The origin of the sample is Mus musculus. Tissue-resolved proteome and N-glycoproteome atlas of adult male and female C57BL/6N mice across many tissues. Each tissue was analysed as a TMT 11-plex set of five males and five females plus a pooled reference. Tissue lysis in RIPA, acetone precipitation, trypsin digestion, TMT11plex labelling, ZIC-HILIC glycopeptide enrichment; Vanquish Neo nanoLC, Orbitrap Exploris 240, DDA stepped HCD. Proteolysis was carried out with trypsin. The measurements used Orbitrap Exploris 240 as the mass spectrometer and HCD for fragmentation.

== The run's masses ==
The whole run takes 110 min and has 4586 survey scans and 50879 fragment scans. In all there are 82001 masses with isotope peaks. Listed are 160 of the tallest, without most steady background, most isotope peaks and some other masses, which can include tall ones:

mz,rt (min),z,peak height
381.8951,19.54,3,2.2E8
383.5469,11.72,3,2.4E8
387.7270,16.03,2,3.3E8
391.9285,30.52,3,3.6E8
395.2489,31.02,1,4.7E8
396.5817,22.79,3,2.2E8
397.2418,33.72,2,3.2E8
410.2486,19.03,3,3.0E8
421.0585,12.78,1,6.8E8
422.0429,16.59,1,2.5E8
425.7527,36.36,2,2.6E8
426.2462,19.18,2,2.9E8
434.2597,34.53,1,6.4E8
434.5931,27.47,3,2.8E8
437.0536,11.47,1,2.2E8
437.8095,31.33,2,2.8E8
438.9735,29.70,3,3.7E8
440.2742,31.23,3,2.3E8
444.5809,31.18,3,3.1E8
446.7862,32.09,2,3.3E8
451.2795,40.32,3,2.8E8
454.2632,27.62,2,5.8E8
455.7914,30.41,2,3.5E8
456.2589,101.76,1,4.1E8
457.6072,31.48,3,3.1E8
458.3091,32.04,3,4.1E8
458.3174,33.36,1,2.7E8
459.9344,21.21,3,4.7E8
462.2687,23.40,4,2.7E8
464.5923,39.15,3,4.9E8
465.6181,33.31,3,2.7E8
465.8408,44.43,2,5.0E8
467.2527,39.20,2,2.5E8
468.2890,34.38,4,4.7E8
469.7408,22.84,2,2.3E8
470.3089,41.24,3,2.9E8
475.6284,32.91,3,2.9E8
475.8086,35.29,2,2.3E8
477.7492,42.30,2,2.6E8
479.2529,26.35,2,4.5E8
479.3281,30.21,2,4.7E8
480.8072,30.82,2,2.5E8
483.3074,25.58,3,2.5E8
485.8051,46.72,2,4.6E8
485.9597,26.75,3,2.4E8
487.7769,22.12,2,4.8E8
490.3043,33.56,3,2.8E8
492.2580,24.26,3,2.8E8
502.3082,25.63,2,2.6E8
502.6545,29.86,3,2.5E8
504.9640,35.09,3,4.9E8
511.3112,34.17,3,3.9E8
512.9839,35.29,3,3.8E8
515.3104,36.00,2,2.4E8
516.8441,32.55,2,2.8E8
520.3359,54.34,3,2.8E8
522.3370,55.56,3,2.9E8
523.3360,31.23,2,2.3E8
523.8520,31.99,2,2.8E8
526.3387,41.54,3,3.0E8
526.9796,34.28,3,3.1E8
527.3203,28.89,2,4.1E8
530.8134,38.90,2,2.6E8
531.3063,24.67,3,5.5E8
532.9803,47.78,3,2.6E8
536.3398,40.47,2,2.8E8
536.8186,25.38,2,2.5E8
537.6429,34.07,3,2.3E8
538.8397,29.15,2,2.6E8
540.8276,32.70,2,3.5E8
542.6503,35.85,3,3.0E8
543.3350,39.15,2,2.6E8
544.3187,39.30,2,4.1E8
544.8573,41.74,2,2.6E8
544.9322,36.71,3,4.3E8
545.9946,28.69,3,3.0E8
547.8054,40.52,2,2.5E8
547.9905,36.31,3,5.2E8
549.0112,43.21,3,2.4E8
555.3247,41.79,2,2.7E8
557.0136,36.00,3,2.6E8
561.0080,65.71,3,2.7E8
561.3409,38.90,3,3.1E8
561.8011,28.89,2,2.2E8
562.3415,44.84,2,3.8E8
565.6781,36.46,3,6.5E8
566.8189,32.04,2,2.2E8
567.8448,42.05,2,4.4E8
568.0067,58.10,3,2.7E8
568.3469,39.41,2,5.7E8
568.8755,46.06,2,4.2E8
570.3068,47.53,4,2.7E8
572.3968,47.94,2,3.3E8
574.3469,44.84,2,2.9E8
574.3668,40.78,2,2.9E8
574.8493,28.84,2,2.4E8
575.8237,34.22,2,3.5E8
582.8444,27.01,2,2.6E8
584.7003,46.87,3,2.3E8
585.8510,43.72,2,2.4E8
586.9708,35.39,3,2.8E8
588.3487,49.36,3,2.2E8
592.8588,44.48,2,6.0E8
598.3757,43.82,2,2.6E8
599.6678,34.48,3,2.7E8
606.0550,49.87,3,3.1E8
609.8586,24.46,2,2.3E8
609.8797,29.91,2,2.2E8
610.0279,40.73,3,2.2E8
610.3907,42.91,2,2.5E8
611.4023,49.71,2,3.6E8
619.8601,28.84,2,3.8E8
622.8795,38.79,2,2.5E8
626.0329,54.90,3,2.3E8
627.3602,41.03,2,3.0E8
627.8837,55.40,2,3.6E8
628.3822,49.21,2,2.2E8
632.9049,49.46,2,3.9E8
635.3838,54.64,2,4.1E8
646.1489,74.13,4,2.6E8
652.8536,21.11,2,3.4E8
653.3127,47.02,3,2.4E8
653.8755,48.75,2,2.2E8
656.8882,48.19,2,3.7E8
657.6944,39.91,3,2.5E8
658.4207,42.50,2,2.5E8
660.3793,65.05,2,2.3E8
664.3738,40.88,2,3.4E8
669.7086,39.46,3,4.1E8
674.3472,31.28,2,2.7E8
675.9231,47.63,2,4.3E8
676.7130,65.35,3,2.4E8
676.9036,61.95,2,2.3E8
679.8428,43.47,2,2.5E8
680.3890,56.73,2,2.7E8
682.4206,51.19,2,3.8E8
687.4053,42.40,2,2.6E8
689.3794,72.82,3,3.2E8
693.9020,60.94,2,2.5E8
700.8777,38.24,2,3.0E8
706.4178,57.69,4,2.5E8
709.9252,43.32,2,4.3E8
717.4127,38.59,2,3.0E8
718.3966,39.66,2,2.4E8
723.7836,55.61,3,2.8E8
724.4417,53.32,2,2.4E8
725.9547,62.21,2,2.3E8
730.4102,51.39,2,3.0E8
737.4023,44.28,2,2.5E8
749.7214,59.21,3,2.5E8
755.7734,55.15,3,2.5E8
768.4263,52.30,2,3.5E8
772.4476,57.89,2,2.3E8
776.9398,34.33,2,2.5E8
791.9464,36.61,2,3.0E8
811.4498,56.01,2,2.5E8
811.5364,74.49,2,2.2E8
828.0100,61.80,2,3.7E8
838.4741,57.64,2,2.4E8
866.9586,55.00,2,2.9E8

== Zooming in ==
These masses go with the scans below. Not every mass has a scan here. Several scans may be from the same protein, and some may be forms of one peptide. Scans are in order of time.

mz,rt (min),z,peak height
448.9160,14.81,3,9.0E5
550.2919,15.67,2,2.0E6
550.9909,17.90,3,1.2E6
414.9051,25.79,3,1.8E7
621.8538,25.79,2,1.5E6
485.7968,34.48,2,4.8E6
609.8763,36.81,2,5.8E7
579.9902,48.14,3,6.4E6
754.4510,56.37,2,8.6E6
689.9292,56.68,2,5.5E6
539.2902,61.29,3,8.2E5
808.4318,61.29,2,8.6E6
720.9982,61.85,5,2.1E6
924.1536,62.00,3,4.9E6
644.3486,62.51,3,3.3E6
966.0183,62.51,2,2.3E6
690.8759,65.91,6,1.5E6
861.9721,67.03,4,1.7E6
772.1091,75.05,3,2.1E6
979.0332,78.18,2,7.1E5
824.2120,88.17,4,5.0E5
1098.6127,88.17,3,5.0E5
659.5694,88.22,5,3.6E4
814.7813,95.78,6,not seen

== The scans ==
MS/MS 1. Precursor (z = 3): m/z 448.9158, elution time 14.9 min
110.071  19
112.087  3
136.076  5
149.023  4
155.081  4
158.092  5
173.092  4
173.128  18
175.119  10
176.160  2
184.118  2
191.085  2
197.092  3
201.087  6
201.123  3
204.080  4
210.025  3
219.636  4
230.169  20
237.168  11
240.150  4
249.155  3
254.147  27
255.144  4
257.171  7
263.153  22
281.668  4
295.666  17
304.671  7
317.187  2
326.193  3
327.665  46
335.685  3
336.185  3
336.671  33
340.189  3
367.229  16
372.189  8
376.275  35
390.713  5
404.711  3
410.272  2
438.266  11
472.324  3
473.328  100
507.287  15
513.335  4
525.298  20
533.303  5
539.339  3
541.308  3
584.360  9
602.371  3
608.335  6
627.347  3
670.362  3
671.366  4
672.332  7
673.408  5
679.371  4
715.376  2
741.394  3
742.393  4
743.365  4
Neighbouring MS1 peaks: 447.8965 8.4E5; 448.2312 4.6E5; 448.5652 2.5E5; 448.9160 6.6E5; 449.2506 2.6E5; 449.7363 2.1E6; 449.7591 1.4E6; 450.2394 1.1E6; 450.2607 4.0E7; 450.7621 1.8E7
Candidate peptides:
1. [+229.1629]-HASM[+15.9949]AEPK[+229.1629] (99%)
Source protein: Beta-2-microglobulin (B2m, P01887)
Fragment assignments:
y1	376.28
y2	473.33
y2²⁺	237.17
y3	602.37
y4	673.41
b1	367.23
b1²⁺	184.12
b2	438.27
b2²⁺	219.64
b3	525.30
b3²⁺	263.15
b4	672.33
b4²⁺	336.67
b5	743.37
b5²⁺	372.19
y3-H2O	584.36
b3-H2O	507.29
b3-H2O²⁺	254.15
b4-CH4SO	608.34
b4-H2O²⁺	327.67
b5-CH4SO	679.37
a2	410.27
a5	715.38
int AE-CO	173.09
int AE	201.09
imm H	110.07
cleaved tag	230.17

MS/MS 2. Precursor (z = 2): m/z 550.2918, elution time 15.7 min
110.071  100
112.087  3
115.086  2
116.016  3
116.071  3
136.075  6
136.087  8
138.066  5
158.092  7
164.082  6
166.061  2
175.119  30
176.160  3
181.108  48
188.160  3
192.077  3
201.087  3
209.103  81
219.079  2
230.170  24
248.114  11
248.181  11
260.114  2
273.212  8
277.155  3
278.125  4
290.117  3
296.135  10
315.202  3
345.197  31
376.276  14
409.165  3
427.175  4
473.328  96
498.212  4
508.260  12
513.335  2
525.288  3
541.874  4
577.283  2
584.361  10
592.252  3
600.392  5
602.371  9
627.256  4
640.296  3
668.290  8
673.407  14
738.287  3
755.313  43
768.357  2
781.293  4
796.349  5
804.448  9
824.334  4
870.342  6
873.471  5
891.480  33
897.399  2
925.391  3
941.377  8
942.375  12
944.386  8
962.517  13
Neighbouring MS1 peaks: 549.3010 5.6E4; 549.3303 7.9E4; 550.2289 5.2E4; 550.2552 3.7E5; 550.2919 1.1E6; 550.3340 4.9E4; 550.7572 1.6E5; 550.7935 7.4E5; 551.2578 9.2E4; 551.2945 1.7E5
Compared with scan 1, the neutral mass is about 245.16 Da lighter. Shared peaks include scan 1's y1, y2, y3 and y4. Moved by the same mass: that scan's b4 to 427.18, b5 to 498.21.
Candidate peptides:
1. HASMAEPK[+229.1629] (99%)
Source protein: Beta-2-microglobulin (B2m, P01887)
Fragment assignments:
y1	376.28
y2	473.33
y3	602.37
y4	673.41
y5	804.45
y6	891.48
y7	962.52
b2	209.10
b3	296.14
b4	427.18
b5	498.21
b6	627.26
y3-H2O	584.36
y6-H2O	873.47
b3-H2O	278.13
b4-H2O	409.17
a2	181.11
int AE	201.09
int SM	219.08
int ASM	290.12
imm H	110.07
cleaved tag	230.17

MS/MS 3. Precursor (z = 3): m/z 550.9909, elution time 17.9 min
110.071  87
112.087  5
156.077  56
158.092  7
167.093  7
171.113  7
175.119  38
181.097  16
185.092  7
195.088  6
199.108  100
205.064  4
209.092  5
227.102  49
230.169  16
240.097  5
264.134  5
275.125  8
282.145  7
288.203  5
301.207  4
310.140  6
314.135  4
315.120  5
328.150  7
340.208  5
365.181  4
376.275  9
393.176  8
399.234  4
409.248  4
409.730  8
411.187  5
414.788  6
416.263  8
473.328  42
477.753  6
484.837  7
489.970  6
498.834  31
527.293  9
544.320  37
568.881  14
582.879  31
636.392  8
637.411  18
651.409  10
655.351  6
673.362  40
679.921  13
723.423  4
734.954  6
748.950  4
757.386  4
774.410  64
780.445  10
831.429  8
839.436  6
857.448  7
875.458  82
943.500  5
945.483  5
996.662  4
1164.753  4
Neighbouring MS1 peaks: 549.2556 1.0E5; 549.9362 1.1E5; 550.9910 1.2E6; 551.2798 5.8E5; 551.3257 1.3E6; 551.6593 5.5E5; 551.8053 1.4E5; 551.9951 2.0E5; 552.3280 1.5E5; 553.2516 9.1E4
Candidate peptides:
1. [+229.1629]-ALK[+229.1629]GPAPAHGHH (99%)
Source protein: ATP synthase F(0) complex subunit j, mitochondrial (Atp5mj, P56379)
Fragment assignments:
y1	156.08
b1	301.21
b4²⁺	414.79
b6	996.66
b6²⁺	498.83
b8	1164.75
b8²⁺	582.88
b9²⁺	651.41
b10²⁺	679.92
y2-H2O	275.13
imm H	110.07
cleaved tag	230.17

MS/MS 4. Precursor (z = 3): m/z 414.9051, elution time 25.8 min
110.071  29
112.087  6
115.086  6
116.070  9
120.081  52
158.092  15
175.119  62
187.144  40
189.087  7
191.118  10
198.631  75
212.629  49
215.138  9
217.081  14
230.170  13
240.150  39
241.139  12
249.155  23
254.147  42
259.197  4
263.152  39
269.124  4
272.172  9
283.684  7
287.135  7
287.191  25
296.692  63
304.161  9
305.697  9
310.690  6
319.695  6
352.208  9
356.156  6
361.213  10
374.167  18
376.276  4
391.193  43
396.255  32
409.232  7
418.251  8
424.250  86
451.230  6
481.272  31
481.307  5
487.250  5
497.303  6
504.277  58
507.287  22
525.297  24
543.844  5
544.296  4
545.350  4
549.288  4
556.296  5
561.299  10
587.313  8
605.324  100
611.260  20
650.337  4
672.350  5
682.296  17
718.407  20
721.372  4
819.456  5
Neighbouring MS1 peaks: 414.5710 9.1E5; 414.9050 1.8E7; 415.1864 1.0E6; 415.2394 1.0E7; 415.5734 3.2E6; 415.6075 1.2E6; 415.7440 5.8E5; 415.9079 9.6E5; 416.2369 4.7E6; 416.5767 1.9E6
Candidate peptides:
1. [+229.1629]-GHTLTLSER (99%)
Source protein: Propionyl-CoA carboxylase alpha chain, mitochondrial (Pcca, Q91ZA3)
Fragment assignments:
y1	175.12
y2	304.16
y3	391.19
y4	504.28
y5	605.32
y6	718.41
y7	819.46
b1	287.19
b2	424.25
b2²⁺	212.63
b3	525.30
b3²⁺	263.15
b4²⁺	319.70
y1-NH3	158.09
y2-NH3	287.14
y3-NH3	374.17
y4-NH3	487.25
y5-H2O	587.31
b3-H2O	507.29
b3-H2O²⁺	254.15
b4-H2O²⁺	310.69
b5-H2O²⁺	361.21
a1	259.20
a2	396.26
a3	497.30
precursor-NH3³⁺	409.23
int TL-CO	187.14
int SE-CO	189.09
int TL	215.14
int SE	217.08
imm H	110.07
imm R-NH3	112.09
cleaved tag	230.17

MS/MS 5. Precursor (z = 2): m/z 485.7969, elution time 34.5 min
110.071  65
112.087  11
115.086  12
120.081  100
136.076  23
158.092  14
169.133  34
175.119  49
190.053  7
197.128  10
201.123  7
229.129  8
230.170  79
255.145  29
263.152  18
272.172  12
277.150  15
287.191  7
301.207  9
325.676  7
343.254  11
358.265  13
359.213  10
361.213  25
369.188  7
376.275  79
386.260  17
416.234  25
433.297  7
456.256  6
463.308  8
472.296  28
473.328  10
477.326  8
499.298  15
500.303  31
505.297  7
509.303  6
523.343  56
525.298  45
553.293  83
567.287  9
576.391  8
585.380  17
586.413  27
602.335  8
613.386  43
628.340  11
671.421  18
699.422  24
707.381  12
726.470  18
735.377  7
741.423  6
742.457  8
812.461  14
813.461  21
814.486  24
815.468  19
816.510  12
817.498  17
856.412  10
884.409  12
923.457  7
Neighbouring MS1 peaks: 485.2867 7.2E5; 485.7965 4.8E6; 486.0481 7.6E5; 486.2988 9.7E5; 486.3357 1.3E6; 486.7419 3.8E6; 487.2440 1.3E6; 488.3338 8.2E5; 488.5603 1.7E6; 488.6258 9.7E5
Candidate peptides:
1. [+229.1629]-IEIGGPR (95%)
Source protein: Rho GTPase-activating protein 31 (Arhgap31, A6X8Z5)
Fragment assignments:
y1	175.12
y2	272.17
y5	499.30
y6	628.34
b1	343.25
b2	472.30
b3	585.38
b5	699.42
y1-NH3	158.09
y2-NH3	255.15
y4-NH3	369.19
imm R-NH3	112.09
cleaved tag	230.17
Another precursor seems to contribute: [+229.1629]-AAGALLAR (2+), giving b4 500.30, b5 613.39, y7 671.42, b6 726.47

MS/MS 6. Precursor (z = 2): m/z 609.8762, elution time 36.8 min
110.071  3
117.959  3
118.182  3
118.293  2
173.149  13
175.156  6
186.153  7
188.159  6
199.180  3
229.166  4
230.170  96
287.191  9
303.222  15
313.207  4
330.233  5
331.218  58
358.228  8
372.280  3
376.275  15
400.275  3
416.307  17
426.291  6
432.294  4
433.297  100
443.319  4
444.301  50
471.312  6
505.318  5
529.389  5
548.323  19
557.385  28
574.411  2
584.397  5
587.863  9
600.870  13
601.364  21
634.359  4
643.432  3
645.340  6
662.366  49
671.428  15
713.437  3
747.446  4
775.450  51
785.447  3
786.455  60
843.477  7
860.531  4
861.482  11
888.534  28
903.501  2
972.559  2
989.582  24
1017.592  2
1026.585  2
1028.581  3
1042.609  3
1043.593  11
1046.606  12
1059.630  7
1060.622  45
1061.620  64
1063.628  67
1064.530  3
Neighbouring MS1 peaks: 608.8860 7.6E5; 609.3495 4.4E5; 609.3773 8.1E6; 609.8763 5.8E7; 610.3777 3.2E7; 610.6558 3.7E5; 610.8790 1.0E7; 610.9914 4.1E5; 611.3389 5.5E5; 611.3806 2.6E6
Candidate peptides:
1. [+229.1629]-GLSLADGK[+229.1629] (70%)
Source protein: Collagen alpha-2(XI) chain (Col11a2, Q64739), if the peptide is right
Fragment assignments:
y1	376.28
y2	433.30
y3	548.32
b1	287.19
b2	400.28
b5	671.43
b6	786.46
b7	843.48
a2	372.28
a5	643.43
precursor-H2O²⁺	600.87
precursor-NH3²⁺	601.36
cleaved tag	230.17

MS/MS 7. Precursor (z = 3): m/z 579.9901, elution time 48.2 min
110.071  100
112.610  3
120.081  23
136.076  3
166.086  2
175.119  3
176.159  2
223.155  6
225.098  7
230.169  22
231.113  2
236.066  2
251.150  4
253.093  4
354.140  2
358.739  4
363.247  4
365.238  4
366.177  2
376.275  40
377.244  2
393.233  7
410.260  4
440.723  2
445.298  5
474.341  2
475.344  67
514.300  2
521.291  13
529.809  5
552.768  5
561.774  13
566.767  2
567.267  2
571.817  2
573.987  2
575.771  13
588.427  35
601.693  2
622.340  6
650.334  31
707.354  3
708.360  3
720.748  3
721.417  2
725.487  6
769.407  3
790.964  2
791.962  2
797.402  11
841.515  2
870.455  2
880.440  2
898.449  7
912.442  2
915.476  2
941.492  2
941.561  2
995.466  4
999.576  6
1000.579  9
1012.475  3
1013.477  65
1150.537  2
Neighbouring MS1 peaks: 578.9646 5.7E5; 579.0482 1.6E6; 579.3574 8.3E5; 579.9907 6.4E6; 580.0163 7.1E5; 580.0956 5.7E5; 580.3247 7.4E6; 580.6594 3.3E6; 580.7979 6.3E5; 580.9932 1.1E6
Candidate peptides:
1. [+229.1629]-YQEFTDHLVK[+229.1629] (99%)
Source protein: Small ribosomal subunit protein uS5 (Rps2, P25444)
Fragment assignments:
y1	376.28
y2	475.34
y3	588.43
y4	725.49
y4²⁺	363.25
y6	941.56
b1	393.23
b2	521.29
b3	650.33
b4	797.40
b5	898.45
b6	1013.48
b7	1150.54
b7²⁺	575.77
b5-H2O	880.44
b6-H2O	995.47
b7-H2O²⁺	566.77
a1	365.24
a3	622.34
a4	769.41
a5	870.46
precursor-H2O³⁺	573.99
int HL-CO	223.16
int DH-CO	225.10
int HL	251.15
int DH	253.09
int TDH	354.14
int DHL	366.18
imm H	110.07
imm F	120.08
imm Y	136.08
cleaved tag	230.17
b7-H2O²⁺ 13C	567.27

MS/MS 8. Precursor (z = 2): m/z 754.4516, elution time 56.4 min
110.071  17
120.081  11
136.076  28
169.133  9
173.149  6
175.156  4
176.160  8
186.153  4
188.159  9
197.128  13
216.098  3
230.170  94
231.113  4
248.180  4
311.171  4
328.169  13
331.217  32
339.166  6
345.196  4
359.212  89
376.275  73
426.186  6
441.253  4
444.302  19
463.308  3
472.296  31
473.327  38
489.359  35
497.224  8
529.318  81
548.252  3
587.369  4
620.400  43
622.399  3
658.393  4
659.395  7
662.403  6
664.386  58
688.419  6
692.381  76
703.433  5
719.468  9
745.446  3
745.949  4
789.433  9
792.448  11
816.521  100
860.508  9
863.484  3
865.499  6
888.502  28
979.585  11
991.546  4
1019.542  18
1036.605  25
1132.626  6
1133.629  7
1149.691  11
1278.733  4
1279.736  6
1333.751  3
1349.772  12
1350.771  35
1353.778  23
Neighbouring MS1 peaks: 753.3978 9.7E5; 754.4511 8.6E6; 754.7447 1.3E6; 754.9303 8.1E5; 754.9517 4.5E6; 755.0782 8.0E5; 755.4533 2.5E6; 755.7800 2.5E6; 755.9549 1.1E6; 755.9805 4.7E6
Candidate peptides:
1. [+229.1629]-EIGYPVMIK[+229.1629] (99%)
Source protein: Propionyl-CoA carboxylase alpha chain, mitochondrial (Pcca, Q91ZA3)
Fragment assignments:
y1	376.28
y2	489.36
y3	620.40
y4	719.47
y5	816.52
y6	979.59
y7	1036.61
y8	1149.69
b1	359.21
b2	472.30
b3	529.32
b4	692.38
b5	789.43
b6	888.50
b7	1019.54
b8	1132.63
a1	331.22
a2	444.30
a4	664.39
a6	860.51
a7	991.55
precursor-H2O²⁺	745.45
int PV-CO	169.13
int PV	197.13
int PVM	328.17
int PVMI	441.25
imm Y	136.08
cleaved tag	230.17
precursor-H2O²⁺ 13C	745.95
b8 13C	1133.63

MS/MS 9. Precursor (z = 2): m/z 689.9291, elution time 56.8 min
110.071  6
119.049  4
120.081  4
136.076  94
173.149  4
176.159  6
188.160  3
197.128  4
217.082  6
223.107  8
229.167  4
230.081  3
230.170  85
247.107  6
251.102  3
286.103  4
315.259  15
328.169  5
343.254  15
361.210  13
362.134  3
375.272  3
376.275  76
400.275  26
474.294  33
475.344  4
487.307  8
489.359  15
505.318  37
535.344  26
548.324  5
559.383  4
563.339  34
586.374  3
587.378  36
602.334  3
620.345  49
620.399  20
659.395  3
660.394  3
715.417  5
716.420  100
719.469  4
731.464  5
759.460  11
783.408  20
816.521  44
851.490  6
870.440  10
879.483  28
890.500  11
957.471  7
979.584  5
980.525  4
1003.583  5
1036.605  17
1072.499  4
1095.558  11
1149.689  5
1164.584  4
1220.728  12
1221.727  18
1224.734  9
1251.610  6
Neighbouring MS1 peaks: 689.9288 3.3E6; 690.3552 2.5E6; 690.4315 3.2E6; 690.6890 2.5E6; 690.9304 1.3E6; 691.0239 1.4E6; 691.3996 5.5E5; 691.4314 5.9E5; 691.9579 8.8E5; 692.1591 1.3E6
Relative to scan 8, this peptide measures about 129.05 Da lighter. Shared peaks include that scan's y1, y2, y3, y4, y5, y6 and y7. Shifted by that mass: that scan's b2 to 343.25 (b1 here), b3 to 400.28 (b2 here), b4 to 563.34 (b3 here), b5 to 660.39 (b4 here), b6 to 759.46 (b5 here).
Candidate peptides:
1. [+229.1629]-IGYPVMIK[+229.1629] (99%)
Source protein: Propionyl-CoA carboxylase alpha chain, mitochondrial (Pcca, Q91ZA3) (or a close relative)
Fragment assignments:
y1	376.28
y2	489.36
y3	620.40
y4	719.47
y5	816.52
y6	979.58
y7	1036.61
b1	343.25
b2	400.28
b3	563.34
b4	660.39
b5	759.46
b6	890.50
b7	1003.58
a1	315.26
a3	535.34
a5	731.46
int PV	197.13
int PVM	328.17
imm Y	136.08
cleaved tag	230.17

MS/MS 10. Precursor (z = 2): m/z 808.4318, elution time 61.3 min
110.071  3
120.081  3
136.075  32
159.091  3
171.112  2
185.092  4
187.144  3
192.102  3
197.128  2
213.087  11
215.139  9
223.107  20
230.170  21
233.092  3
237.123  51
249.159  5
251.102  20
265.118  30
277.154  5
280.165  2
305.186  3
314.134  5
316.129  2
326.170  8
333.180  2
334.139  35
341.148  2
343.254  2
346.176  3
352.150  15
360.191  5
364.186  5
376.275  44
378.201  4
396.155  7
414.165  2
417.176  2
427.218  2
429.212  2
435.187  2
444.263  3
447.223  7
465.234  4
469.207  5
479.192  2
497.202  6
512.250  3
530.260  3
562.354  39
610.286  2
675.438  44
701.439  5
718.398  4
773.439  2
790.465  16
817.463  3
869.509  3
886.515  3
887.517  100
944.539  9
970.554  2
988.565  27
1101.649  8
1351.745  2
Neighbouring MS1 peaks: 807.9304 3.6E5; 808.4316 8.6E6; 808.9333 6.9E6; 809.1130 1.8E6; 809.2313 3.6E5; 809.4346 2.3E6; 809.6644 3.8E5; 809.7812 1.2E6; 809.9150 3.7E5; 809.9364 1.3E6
Candidate peptides:
1. TYSYLTPDLWK[+229.1629] (99%)
Source protein: Small ribosomal subunit protein uS5 (Rps2, P25444)
Fragment assignments:
y1	376.28
y2	562.35
y3	675.44
y4	790.47
y5	887.52
y5²⁺	444.26
y6	988.57
y7	1101.65
y9	1351.75
b2	265.12
b3	352.15
y4-NH3	773.44
y5-H2O	869.51
y6-H2O	970.55
b3-H2O	334.14
b4-H2O	497.20
b5-H2O	610.29
a2	237.12
int PD-CO	185.09
int LT-CO	187.14
int LT-H2O	197.13
int PD	213.09
int LT	215.14
int YS-CO	223.11
int YS-H2O	233.09
int YL-CO	249.16
int YS	251.10
int YL	277.15
int TPD	314.13
int PDL	326.17
int SYL-H2O	346.18
int YLT-H2O	360.19
int SYL	364.19
int YLT	378.20
int YSY-H2O	396.16
int YSY	414.17
int LTPD	427.22
int SYLT	465.23
int PDLW	512.25
imm Y	136.08
imm W	159.09
cleaved tag	230.17

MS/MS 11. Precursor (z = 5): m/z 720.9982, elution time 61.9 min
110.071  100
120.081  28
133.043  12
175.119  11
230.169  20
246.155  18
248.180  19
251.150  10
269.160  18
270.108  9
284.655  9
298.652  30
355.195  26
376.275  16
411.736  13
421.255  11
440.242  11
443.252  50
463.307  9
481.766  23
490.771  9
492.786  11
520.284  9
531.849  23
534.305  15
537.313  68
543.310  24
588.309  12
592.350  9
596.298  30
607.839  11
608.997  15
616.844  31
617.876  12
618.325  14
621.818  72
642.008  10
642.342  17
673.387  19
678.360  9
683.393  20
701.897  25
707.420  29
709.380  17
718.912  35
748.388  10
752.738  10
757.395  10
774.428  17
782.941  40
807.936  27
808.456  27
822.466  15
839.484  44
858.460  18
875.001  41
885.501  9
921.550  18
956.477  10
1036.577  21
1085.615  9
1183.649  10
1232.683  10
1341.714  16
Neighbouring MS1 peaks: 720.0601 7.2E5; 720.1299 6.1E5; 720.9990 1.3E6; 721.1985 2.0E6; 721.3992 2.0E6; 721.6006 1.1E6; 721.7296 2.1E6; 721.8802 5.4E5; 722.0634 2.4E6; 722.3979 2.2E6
Candidate peptides:
1. [+229.1629]-RLAAEDVTFIGPDTHAIQAMGDK[+229.1629]IESK[+229.1629] (99%)
Source protein: Propionyl-CoA carboxylase alpha chain, mitochondrial (Pcca, Q91ZA3)
Fragment assignments:
y1	376.28
y2	463.31
y3	592.35
y5²⁺	531.85
y7²⁺	617.88
y8²⁺	683.39
y9²⁺	718.91
y10²⁺	782.94
y11²⁺	839.48
y12²⁺	875.00
y17³⁺	752.74
b6	885.50
b6²⁺	443.25
b7²⁺	492.79
b8	1085.62
b8²⁺	543.31
b9	1232.68
b9²⁺	616.84
b10²⁺	673.39
b11²⁺	701.90
b13²⁺	807.94
b14²⁺	858.46
b15³⁺	618.33
b16³⁺	642.01
y10-NH3²⁺	774.43
b8-H2O²⁺	534.31
b9-H2O²⁺	607.84
int GPD	270.11
imm H	110.07
imm F	120.08
cleaved tag	230.17
b16³⁺ 13C	642.34
Another precursor seems to contribute: [+229.1629]-DNHLLGTFDLTGIPPAPR (3+), giving y1 175.12, y5 537.31, b3 596.30, y7 707.42, b4 709.38, b5 822.47, y9 921.55, y10 1036.58, y11 1183.65, y13 1341.71

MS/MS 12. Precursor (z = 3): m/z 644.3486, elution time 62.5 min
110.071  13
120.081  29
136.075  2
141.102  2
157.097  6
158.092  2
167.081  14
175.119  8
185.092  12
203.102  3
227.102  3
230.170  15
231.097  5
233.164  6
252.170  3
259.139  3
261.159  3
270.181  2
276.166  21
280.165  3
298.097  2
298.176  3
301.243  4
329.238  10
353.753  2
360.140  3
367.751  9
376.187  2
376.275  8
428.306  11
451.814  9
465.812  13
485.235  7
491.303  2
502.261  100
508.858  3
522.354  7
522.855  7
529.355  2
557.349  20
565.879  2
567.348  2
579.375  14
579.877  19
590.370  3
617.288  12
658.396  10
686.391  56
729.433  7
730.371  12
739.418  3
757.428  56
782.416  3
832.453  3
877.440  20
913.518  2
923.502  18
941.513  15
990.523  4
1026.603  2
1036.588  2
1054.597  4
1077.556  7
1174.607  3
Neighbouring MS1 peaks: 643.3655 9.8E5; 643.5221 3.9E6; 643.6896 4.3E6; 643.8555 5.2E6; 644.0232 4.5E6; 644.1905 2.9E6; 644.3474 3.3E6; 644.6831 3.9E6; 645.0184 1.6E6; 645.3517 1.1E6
Candidate peptides:
1. [+229.1629]-VVEEAPSIFLDPETR (99%)
Source protein: Propionyl-CoA carboxylase alpha chain, mitochondrial (Pcca, Q91ZA3)
Fragment assignments:
y1	175.12
y2	276.17
y4	502.26
y5	617.29
y6	730.37
y7	877.44
y8	990.52
y9	1077.56
y10	1174.61
b1	329.24
b2	428.31
b3	557.35
b4	686.39
b5	757.43
b7	941.51
b8	1054.60
y1-NH3	158.09
y2-NH3	259.14
y4-NH3	485.24
b5-H2O	739.42
b7-H2O	923.50
b8-H2O	1036.59
a1	301.24
a3	529.36
a4	658.40
a5	729.43
a7	913.52
a8	1026.60
int PS-CO	157.10
int PS-H2O	167.08
int PS	185.09
int ET-CO	203.10
int PE	227.10
int ET	231.10
int IF-CO	233.16
int IF	261.16
int PSI-H2O	280.17
int PSI	298.18
int FLD	376.19
imm F	120.08
cleaved tag	230.17

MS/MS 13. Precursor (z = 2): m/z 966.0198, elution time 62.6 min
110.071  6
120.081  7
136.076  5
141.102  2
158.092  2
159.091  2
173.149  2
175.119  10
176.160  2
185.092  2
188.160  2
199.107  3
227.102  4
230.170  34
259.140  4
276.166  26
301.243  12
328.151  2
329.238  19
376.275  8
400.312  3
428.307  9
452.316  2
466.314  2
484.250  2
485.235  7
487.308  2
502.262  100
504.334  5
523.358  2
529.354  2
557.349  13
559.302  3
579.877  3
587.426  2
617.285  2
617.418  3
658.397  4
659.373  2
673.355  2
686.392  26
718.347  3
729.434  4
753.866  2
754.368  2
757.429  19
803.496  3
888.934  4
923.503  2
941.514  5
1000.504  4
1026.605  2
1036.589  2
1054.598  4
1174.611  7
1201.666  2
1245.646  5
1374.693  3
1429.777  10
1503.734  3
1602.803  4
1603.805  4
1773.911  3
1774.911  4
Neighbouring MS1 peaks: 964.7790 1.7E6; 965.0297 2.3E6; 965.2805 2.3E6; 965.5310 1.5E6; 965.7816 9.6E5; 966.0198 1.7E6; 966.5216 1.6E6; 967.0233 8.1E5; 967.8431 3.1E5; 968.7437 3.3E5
The same neutral mass as scan 12, at another charge and at about the same time. The peaks in common include scan 12's b5, b7, b8, y1, y2, y4, y5 and y10.
Candidate peptides:
1. [+229.1629]-VVEEAPSIFLDPETR (99%)
Source protein: Propionyl-CoA carboxylase alpha chain, mitochondrial (Pcca, Q91ZA3)
Fragment assignments:
y1	175.12
y2	276.17
y4	502.26
y5	617.29
y10	1174.61
y11	1245.65
y12	1374.69
y13	1503.73
y14	1602.80
b1	329.24
b2	428.31
b3	557.35
b4	686.39
b5	757.43
b7	941.51
b8	1054.60
b9	1201.67
b11	1429.78
y1-NH3	158.09
y2-NH3	259.14
y4-H2O	484.25
y4-NH3	485.24
b7-H2O	923.50
b8-H2O	1036.59
a1	301.24
a2	400.31
a3	529.35
a4	658.40
a5	729.43
a8	1026.61
int PS	185.09
int PE-CO	199.11
int PE	227.10
int PET	328.15
int PSIFLD	673.36
imm F	120.08
cleaved tag	230.17
y14 13C	1603.81

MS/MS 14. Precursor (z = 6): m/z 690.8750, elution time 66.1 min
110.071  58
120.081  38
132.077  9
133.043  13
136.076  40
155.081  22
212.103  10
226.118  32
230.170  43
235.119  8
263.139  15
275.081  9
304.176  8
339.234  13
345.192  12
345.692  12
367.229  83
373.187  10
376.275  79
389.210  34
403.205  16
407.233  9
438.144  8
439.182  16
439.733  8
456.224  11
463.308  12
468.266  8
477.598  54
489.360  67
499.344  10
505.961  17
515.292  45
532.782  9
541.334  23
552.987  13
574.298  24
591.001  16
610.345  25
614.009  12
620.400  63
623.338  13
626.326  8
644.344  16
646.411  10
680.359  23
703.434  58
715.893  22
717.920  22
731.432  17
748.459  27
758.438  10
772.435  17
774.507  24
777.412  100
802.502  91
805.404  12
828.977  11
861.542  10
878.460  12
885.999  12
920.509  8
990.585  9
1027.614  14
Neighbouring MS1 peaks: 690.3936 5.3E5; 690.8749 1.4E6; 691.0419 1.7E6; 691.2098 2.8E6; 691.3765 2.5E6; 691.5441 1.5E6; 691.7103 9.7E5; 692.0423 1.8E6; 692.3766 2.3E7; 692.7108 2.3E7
Candidate peptides:
1. [+229.1629]-HPPEN[+0.9840]GK[+229.1629]PNILNC[+57.0215]YVTQFHPPHIEIQMLK[+229.1629] (98%)
Source protein: Beta-2-microglobulin (B2m, P01887)
Fragment assignments:
y1	376.28
y2	489.36
y3	620.40
y4	748.46
y5	861.54
y6	990.59
y10²⁺	717.92
b1	367.23
b4²⁺	345.69
b5	805.40
b5²⁺	403.21
b7²⁺	610.35
b7³⁺	407.23
b9²⁺	715.89
b9³⁺	477.60
b10²⁺	772.44
b10³⁺	515.29
b11²⁺	828.98
b11³⁺	552.99
b12²⁺	886.00
b12³⁺	591.00
b13³⁺	644.34
y4-NH3	731.43
a1	339.23
a5	777.41
int PN	212.10
int HP	235.12
int YV	263.14
int NC[+57.0215]	275.08
int IQM	373.19
int NC[+57.0215]Y	438.14
int PPEN[+0.9840]	439.18
int PPHIE	574.30
imm H	110.07
imm F	120.08
imm C(cam)	133.04
imm Y	136.08
cleaved tag	230.17

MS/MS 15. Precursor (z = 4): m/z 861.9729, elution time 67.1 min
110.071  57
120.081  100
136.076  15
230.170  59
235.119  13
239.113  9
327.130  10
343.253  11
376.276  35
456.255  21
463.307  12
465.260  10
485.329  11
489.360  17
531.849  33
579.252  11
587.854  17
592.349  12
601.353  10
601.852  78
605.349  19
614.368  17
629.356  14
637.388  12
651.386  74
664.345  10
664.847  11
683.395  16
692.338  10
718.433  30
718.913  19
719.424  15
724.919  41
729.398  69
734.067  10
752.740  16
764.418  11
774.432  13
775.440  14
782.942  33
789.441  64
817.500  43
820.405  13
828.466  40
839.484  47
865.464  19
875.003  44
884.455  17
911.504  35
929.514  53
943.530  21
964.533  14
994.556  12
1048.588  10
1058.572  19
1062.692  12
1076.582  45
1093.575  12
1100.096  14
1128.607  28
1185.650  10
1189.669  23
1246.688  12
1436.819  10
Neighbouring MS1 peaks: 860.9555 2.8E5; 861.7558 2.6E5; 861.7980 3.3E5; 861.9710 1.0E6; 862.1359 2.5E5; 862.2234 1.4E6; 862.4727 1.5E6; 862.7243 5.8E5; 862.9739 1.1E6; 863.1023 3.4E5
Relative to scan 11, this peptide measures about 156.09 Da lighter. The peaks in common include that scan's y3, y5²⁺, y8²⁺, y9²⁺, y10²⁺, y11²⁺, y12²⁺ and y17³⁺. Moved by the same mass: that scan's b6 to 729.40 (b5 here), b8 to 929.51 (b7 here), b9 to 1076.58 (b8 here).
Candidate peptides:
1. [+229.1629]-LAAEDVTFIGPDTHAIQAMGDK[+229.1629]IESK[+229.1629] (99%)
Source protein: Propionyl-CoA carboxylase alpha chain, mitochondrial (Pcca, Q91ZA3)
Fragment assignments:
y1	376.28
y2	463.31
y3	592.35
y5	1062.69
y5²⁺	531.85
y8²⁺	683.40
y9	1436.82
y9²⁺	718.91
y10²⁺	782.94
y11²⁺	839.48
y12²⁺	875.00
y13²⁺	943.53
y13³⁺	629.36
y16²⁺	1100.10
y17²⁺	1128.61
y17³⁺	752.74
b1	343.25
b3	485.33
b4	614.37
b5	729.40
b6	828.47
b7	929.51
b8	1076.58
b9	1189.67
b10	1246.69
b15²⁺	884.46
y10-NH3²⁺	774.43
b7-H2O	911.50
b8-H2O	1058.57
a8	1048.59
int TH	239.11
imm H	110.07
imm F	120.08
cleaved tag	230.17
Another precursor seems to contribute: [+229.1629]-FIDLVPNNLPHEVTC[+57.0215]DIK[+229.1629] (3+), giving y2 489.36, b3 605.35, b4 718.43, y4 764.42, b5 817.50, y5 865.46, y6 964.53, y7 1093.58

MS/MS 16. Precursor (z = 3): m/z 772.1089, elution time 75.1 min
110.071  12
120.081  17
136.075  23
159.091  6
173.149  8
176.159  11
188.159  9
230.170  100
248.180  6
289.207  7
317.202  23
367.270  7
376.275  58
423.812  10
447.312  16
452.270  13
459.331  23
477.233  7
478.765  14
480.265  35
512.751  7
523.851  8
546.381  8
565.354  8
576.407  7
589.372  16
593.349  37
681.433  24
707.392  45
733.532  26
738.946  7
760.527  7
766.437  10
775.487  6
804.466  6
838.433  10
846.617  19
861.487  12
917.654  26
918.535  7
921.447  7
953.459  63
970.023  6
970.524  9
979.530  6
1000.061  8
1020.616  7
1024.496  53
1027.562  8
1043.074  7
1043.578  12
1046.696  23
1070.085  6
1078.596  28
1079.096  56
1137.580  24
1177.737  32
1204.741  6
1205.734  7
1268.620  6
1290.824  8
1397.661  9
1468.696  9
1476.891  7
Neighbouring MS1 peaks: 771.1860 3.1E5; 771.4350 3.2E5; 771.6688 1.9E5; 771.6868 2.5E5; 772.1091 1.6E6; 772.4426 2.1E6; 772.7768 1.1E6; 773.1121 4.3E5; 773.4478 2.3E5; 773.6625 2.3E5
Candidate peptides:
1. [+229.1629]-SYLNMDAIMEAIK[+229.1629]K[+229.1629] (99%)
Source protein: Propionyl-CoA carboxylase alpha chain, mitochondrial (Pcca, Q91ZA3)
Fragment assignments:
y1	376.28
y2	733.53
y2²⁺	367.27
y3	846.62
y3²⁺	423.81
y4	917.65
y4²⁺	459.33
y5	1046.70
y5²⁺	523.85
y6	1177.74
y6²⁺	589.37
y7	1290.82
y8²⁺	681.43
y9	1476.89
y9²⁺	738.95
y10²⁺	804.47
y11²⁺	861.49
b1	317.20
b2	480.27
b3	593.35
b4	707.39
b5	838.43
b6	953.46
b7	1024.50
b8	1137.58
b9	1268.62
b10	1397.66
b11	1468.70
b13²⁺	970.02
a1	289.21
a2	452.27
a3	565.35
precursor-NH3³⁺	766.44
imm Y	136.08
cleaved tag	230.17
b13²⁺ 13C	970.52

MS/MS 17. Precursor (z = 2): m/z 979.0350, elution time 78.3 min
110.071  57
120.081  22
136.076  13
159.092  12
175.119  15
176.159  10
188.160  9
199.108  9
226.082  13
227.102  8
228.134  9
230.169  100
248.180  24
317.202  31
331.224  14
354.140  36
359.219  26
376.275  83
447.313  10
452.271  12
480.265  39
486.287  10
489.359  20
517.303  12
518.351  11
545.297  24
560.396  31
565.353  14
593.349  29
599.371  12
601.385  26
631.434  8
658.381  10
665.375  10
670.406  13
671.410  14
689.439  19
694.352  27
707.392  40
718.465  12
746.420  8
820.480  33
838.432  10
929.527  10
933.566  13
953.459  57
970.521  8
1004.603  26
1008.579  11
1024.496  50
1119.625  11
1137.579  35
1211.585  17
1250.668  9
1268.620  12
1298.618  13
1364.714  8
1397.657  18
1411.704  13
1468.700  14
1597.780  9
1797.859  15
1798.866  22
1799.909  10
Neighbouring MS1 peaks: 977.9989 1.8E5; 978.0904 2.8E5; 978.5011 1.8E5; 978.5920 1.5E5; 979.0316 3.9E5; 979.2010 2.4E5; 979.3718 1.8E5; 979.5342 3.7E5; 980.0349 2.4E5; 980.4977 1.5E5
Compared with scan 16, the neutral mass is about 357.25 Da lighter. Shared peaks include scan 16's b5, b6, b7, b8, b9, b10, b11 and y1. Moved by the same mass: scan 16's y3 to 489.36 (y2 here), y4 to 560.40 (y3 here), y5 to 689.44 (y4 here), y6 to 820.48 (y5 here), y7 to 933.57 (y6 here).
Candidate peptides:
1. [+229.1629]-SYLNMDAIMEAIK[+229.1629] (99%)
Source protein: Propionyl-CoA carboxylase alpha chain, mitochondrial (Pcca, Q91ZA3)
Fragment assignments:
y1	376.28
y2	489.36
y3	560.40
y4	689.44
y5	820.48
y6	933.57
y7	1004.60
y8	1119.63
y9	1250.67
y10	1364.71
b1	317.20
b2	480.27
b3	593.35
b4	707.39
b5	838.43
b6	953.46
b7	1024.50
b8	1137.58
b9	1268.62
b10	1397.66
b11	1468.70
a2	452.27
a3	565.35
precursor-NH3²⁺	970.52
int LN	228.13
imm Y	136.08
cleaved tag	230.17

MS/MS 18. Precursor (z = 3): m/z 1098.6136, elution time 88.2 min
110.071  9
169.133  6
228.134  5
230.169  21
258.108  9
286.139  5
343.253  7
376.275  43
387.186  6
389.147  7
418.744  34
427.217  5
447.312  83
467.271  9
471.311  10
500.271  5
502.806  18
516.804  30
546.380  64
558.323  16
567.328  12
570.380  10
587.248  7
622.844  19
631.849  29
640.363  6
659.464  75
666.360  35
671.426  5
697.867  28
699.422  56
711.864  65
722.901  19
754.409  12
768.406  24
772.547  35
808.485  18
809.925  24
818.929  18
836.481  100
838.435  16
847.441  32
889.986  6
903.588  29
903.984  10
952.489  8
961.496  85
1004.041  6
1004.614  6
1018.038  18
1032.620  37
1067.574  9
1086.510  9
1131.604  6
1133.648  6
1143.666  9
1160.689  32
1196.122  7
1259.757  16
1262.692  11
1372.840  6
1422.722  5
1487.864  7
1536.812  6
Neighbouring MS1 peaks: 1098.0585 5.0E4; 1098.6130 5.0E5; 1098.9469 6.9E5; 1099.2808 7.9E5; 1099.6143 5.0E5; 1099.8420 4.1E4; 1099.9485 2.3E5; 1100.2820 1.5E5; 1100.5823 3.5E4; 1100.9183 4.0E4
Candidate peptides:
1. [+229.1629]-LQVEHPVTEC[+57.0215]ITGLDLVQEMILVAK[+229.1629] (99%)
Source protein: Propionyl-CoA carboxylase alpha chain, mitochondrial (Pcca, Q91ZA3)
Fragment assignments:
y1	376.28
y2	447.31
y3	546.38
y4	659.46
y5	772.55
y6	903.59
y8	1160.69
y9	1259.76
y10	1372.84
y11	1487.86
b1	343.25
b2	471.31
b3	570.38
b4	699.42
b5	836.48
b5²⁺	418.74
b6²⁺	467.27
b7²⁺	516.80
b8	1133.65
b8²⁺	567.33
b9	1262.69
b9²⁺	631.85
b10	1422.72
b10²⁺	711.86
b11²⁺	768.41
b12²⁺	818.93
b13²⁺	847.44
b14²⁺	903.98
b15²⁺	961.50
b16²⁺	1018.04
b17²⁺	1067.57
b18²⁺	1131.60
b19²⁺	1196.12
y8-NH3	1143.67
b8-H2O²⁺	558.32
b9-H2O²⁺	622.84
b12-H2O²⁺	809.93
b13-H2O²⁺	838.44
b15-H2O²⁺	952.49
a4	671.43
a5	808.49
int QV	228.13
int QE	258.11
int GLD	286.14
int TGLD	387.19
int QEM	389.15
int PVTE	427.22
int PVTEC[+57.0215]	587.25
imm H	110.07
cleaved tag	230.17

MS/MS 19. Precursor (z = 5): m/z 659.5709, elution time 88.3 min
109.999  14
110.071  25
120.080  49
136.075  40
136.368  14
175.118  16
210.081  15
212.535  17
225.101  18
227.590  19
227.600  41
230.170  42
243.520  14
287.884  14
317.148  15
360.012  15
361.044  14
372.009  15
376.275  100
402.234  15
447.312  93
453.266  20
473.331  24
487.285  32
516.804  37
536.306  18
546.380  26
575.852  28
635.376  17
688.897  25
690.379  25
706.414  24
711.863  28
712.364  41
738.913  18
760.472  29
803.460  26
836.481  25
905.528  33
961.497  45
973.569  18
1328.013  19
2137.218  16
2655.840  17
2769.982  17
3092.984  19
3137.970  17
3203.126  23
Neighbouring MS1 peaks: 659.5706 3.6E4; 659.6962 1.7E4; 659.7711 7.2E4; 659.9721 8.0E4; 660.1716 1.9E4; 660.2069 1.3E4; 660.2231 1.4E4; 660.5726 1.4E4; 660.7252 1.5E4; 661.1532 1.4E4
Same neutral mass as scan 18, at another charge and at about the same time. Shared peaks include scan 18's b5, b7²⁺, b10²⁺, b15²⁺, y1, y2 and y3.
Candidate peptides:
1. [+229.1629]-LQVEHPVTEC[+57.0215]ITGLDLVQEMILVAK[+229.1629] (90%)
Source protein: Propionyl-CoA carboxylase alpha chain, mitochondrial (Pcca, Q91ZA3)
Fragment assignments:
y1	376.28
y2	447.31
y3	546.38
b5	836.48
b7²⁺	516.80
b10²⁺	711.86
b15²⁺	961.50
imm H	110.07
cleaved tag	230.17
b10²⁺ 13C	712.36

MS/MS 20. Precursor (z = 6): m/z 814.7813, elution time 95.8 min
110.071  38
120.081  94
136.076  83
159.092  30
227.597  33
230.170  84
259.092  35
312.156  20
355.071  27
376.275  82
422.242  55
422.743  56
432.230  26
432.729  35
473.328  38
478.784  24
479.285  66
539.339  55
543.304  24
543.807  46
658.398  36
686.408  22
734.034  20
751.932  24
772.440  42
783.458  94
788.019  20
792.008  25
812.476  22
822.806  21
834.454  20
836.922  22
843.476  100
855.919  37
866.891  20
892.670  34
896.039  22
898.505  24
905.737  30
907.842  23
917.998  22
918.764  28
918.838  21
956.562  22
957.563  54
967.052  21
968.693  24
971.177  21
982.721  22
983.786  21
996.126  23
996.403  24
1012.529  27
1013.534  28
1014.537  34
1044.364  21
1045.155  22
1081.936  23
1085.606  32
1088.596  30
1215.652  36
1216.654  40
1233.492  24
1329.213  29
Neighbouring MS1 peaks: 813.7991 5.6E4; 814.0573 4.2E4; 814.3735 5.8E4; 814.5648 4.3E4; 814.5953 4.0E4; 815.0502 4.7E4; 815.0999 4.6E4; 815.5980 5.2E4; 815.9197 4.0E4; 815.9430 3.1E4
Candidate peptides: unknown

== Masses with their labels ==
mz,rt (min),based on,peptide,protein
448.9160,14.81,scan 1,[+229.1629]-HASM[+15.9949]AEPK[+229.1629],B2m
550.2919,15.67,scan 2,HASMAEPK[+229.1629],B2m
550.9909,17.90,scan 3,[+229.1629]-ALK[+229.1629]GPAPAHGHH,Atp5mj
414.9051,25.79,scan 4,[+229.1629]-GHTLTLSER,Pcca
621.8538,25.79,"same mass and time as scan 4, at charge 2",[+229.1629]-GHTLTLSER,Pcca
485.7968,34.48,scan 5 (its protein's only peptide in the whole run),[+229.1629]-IEIGGPR,Arhgap31 (rests on one peptide)
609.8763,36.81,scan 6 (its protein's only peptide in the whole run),[+229.1629]-GLSLADGK[+229.1629] (uncertain),"Col11a2, if the peptide is right (rests on one peptide)"
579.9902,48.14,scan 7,[+229.1629]-YQEFTDHLVK[+229.1629],Rps2
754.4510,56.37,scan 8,[+229.1629]-EIGYPVMIK[+229.1629],Pcca
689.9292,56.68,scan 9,[+229.1629]-IGYPVMIK[+229.1629],Pcca (or a close relative)
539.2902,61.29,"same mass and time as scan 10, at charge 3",TYSYLTPDLWK[+229.1629],Rps2
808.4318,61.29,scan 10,TYSYLTPDLWK[+229.1629],Rps2
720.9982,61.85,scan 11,[+229.1629]-RLAAEDVTFIGPDTHAIQAMGDK[+229.1629]IESK[+229.1629],Pcca
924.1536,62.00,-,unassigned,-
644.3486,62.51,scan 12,[+229.1629]-VVEEAPSIFLDPETR,Pcca
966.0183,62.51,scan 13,[+229.1629]-VVEEAPSIFLDPETR,Pcca
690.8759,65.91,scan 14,[+229.1629]-HPPEN[+0.9840]GK[+229.1629]PNILNC[+57.0215]YVTQFHPPHIEIQMLK[+229.1629],B2m
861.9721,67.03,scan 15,[+229.1629]-LAAEDVTFIGPDTHAIQAMGDK[+229.1629]IESK[+229.1629],Pcca
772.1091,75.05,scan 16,[+229.1629]-SYLNMDAIMEAIK[+229.1629]K[+229.1629],Pcca
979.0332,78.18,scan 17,[+229.1629]-SYLNMDAIMEAIK[+229.1629],Pcca
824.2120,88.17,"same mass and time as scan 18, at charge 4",[+229.1629]-LQVEHPVTEC[+57.0215]ITGLDLVQEMILVAK[+229.1629],Pcca
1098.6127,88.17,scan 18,[+229.1629]-LQVEHPVTEC[+57.0215]ITGLDLVQEMILVAK[+229.1629],Pcca
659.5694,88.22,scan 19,[+229.1629]-LQVEHPVTEC[+57.0215]ITGLDLVQEMILVAK[+229.1629],Pcca
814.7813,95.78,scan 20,unassigned,-

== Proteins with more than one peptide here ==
- Scans 1, 2 and 14: 2 peptides of Beta-2-microglobulin (B2m, P01887). These scans cover residues 33-61 and 104-111 of its 119 residues.
- Scans 4, 8, 9, 11, 12, 13, 15, 16, 17, 18 and 19: 9 peptides of Propionyl-CoA carboxylase alpha chain, mitochondrial (Pcca, Q91ZA3). These scans cover residues 116-129, 151-177, 207-215, 295-309, 350-374 and 510-518 of its 724 residues. 1 of the peptides could also come from a close relative.
- Scans 7 and 10: 2 peptides of Small ribosomal subunit protein uS5 (Rps2, P25444). These scans cover residues 247-257 and 266-275 of its 293 residues.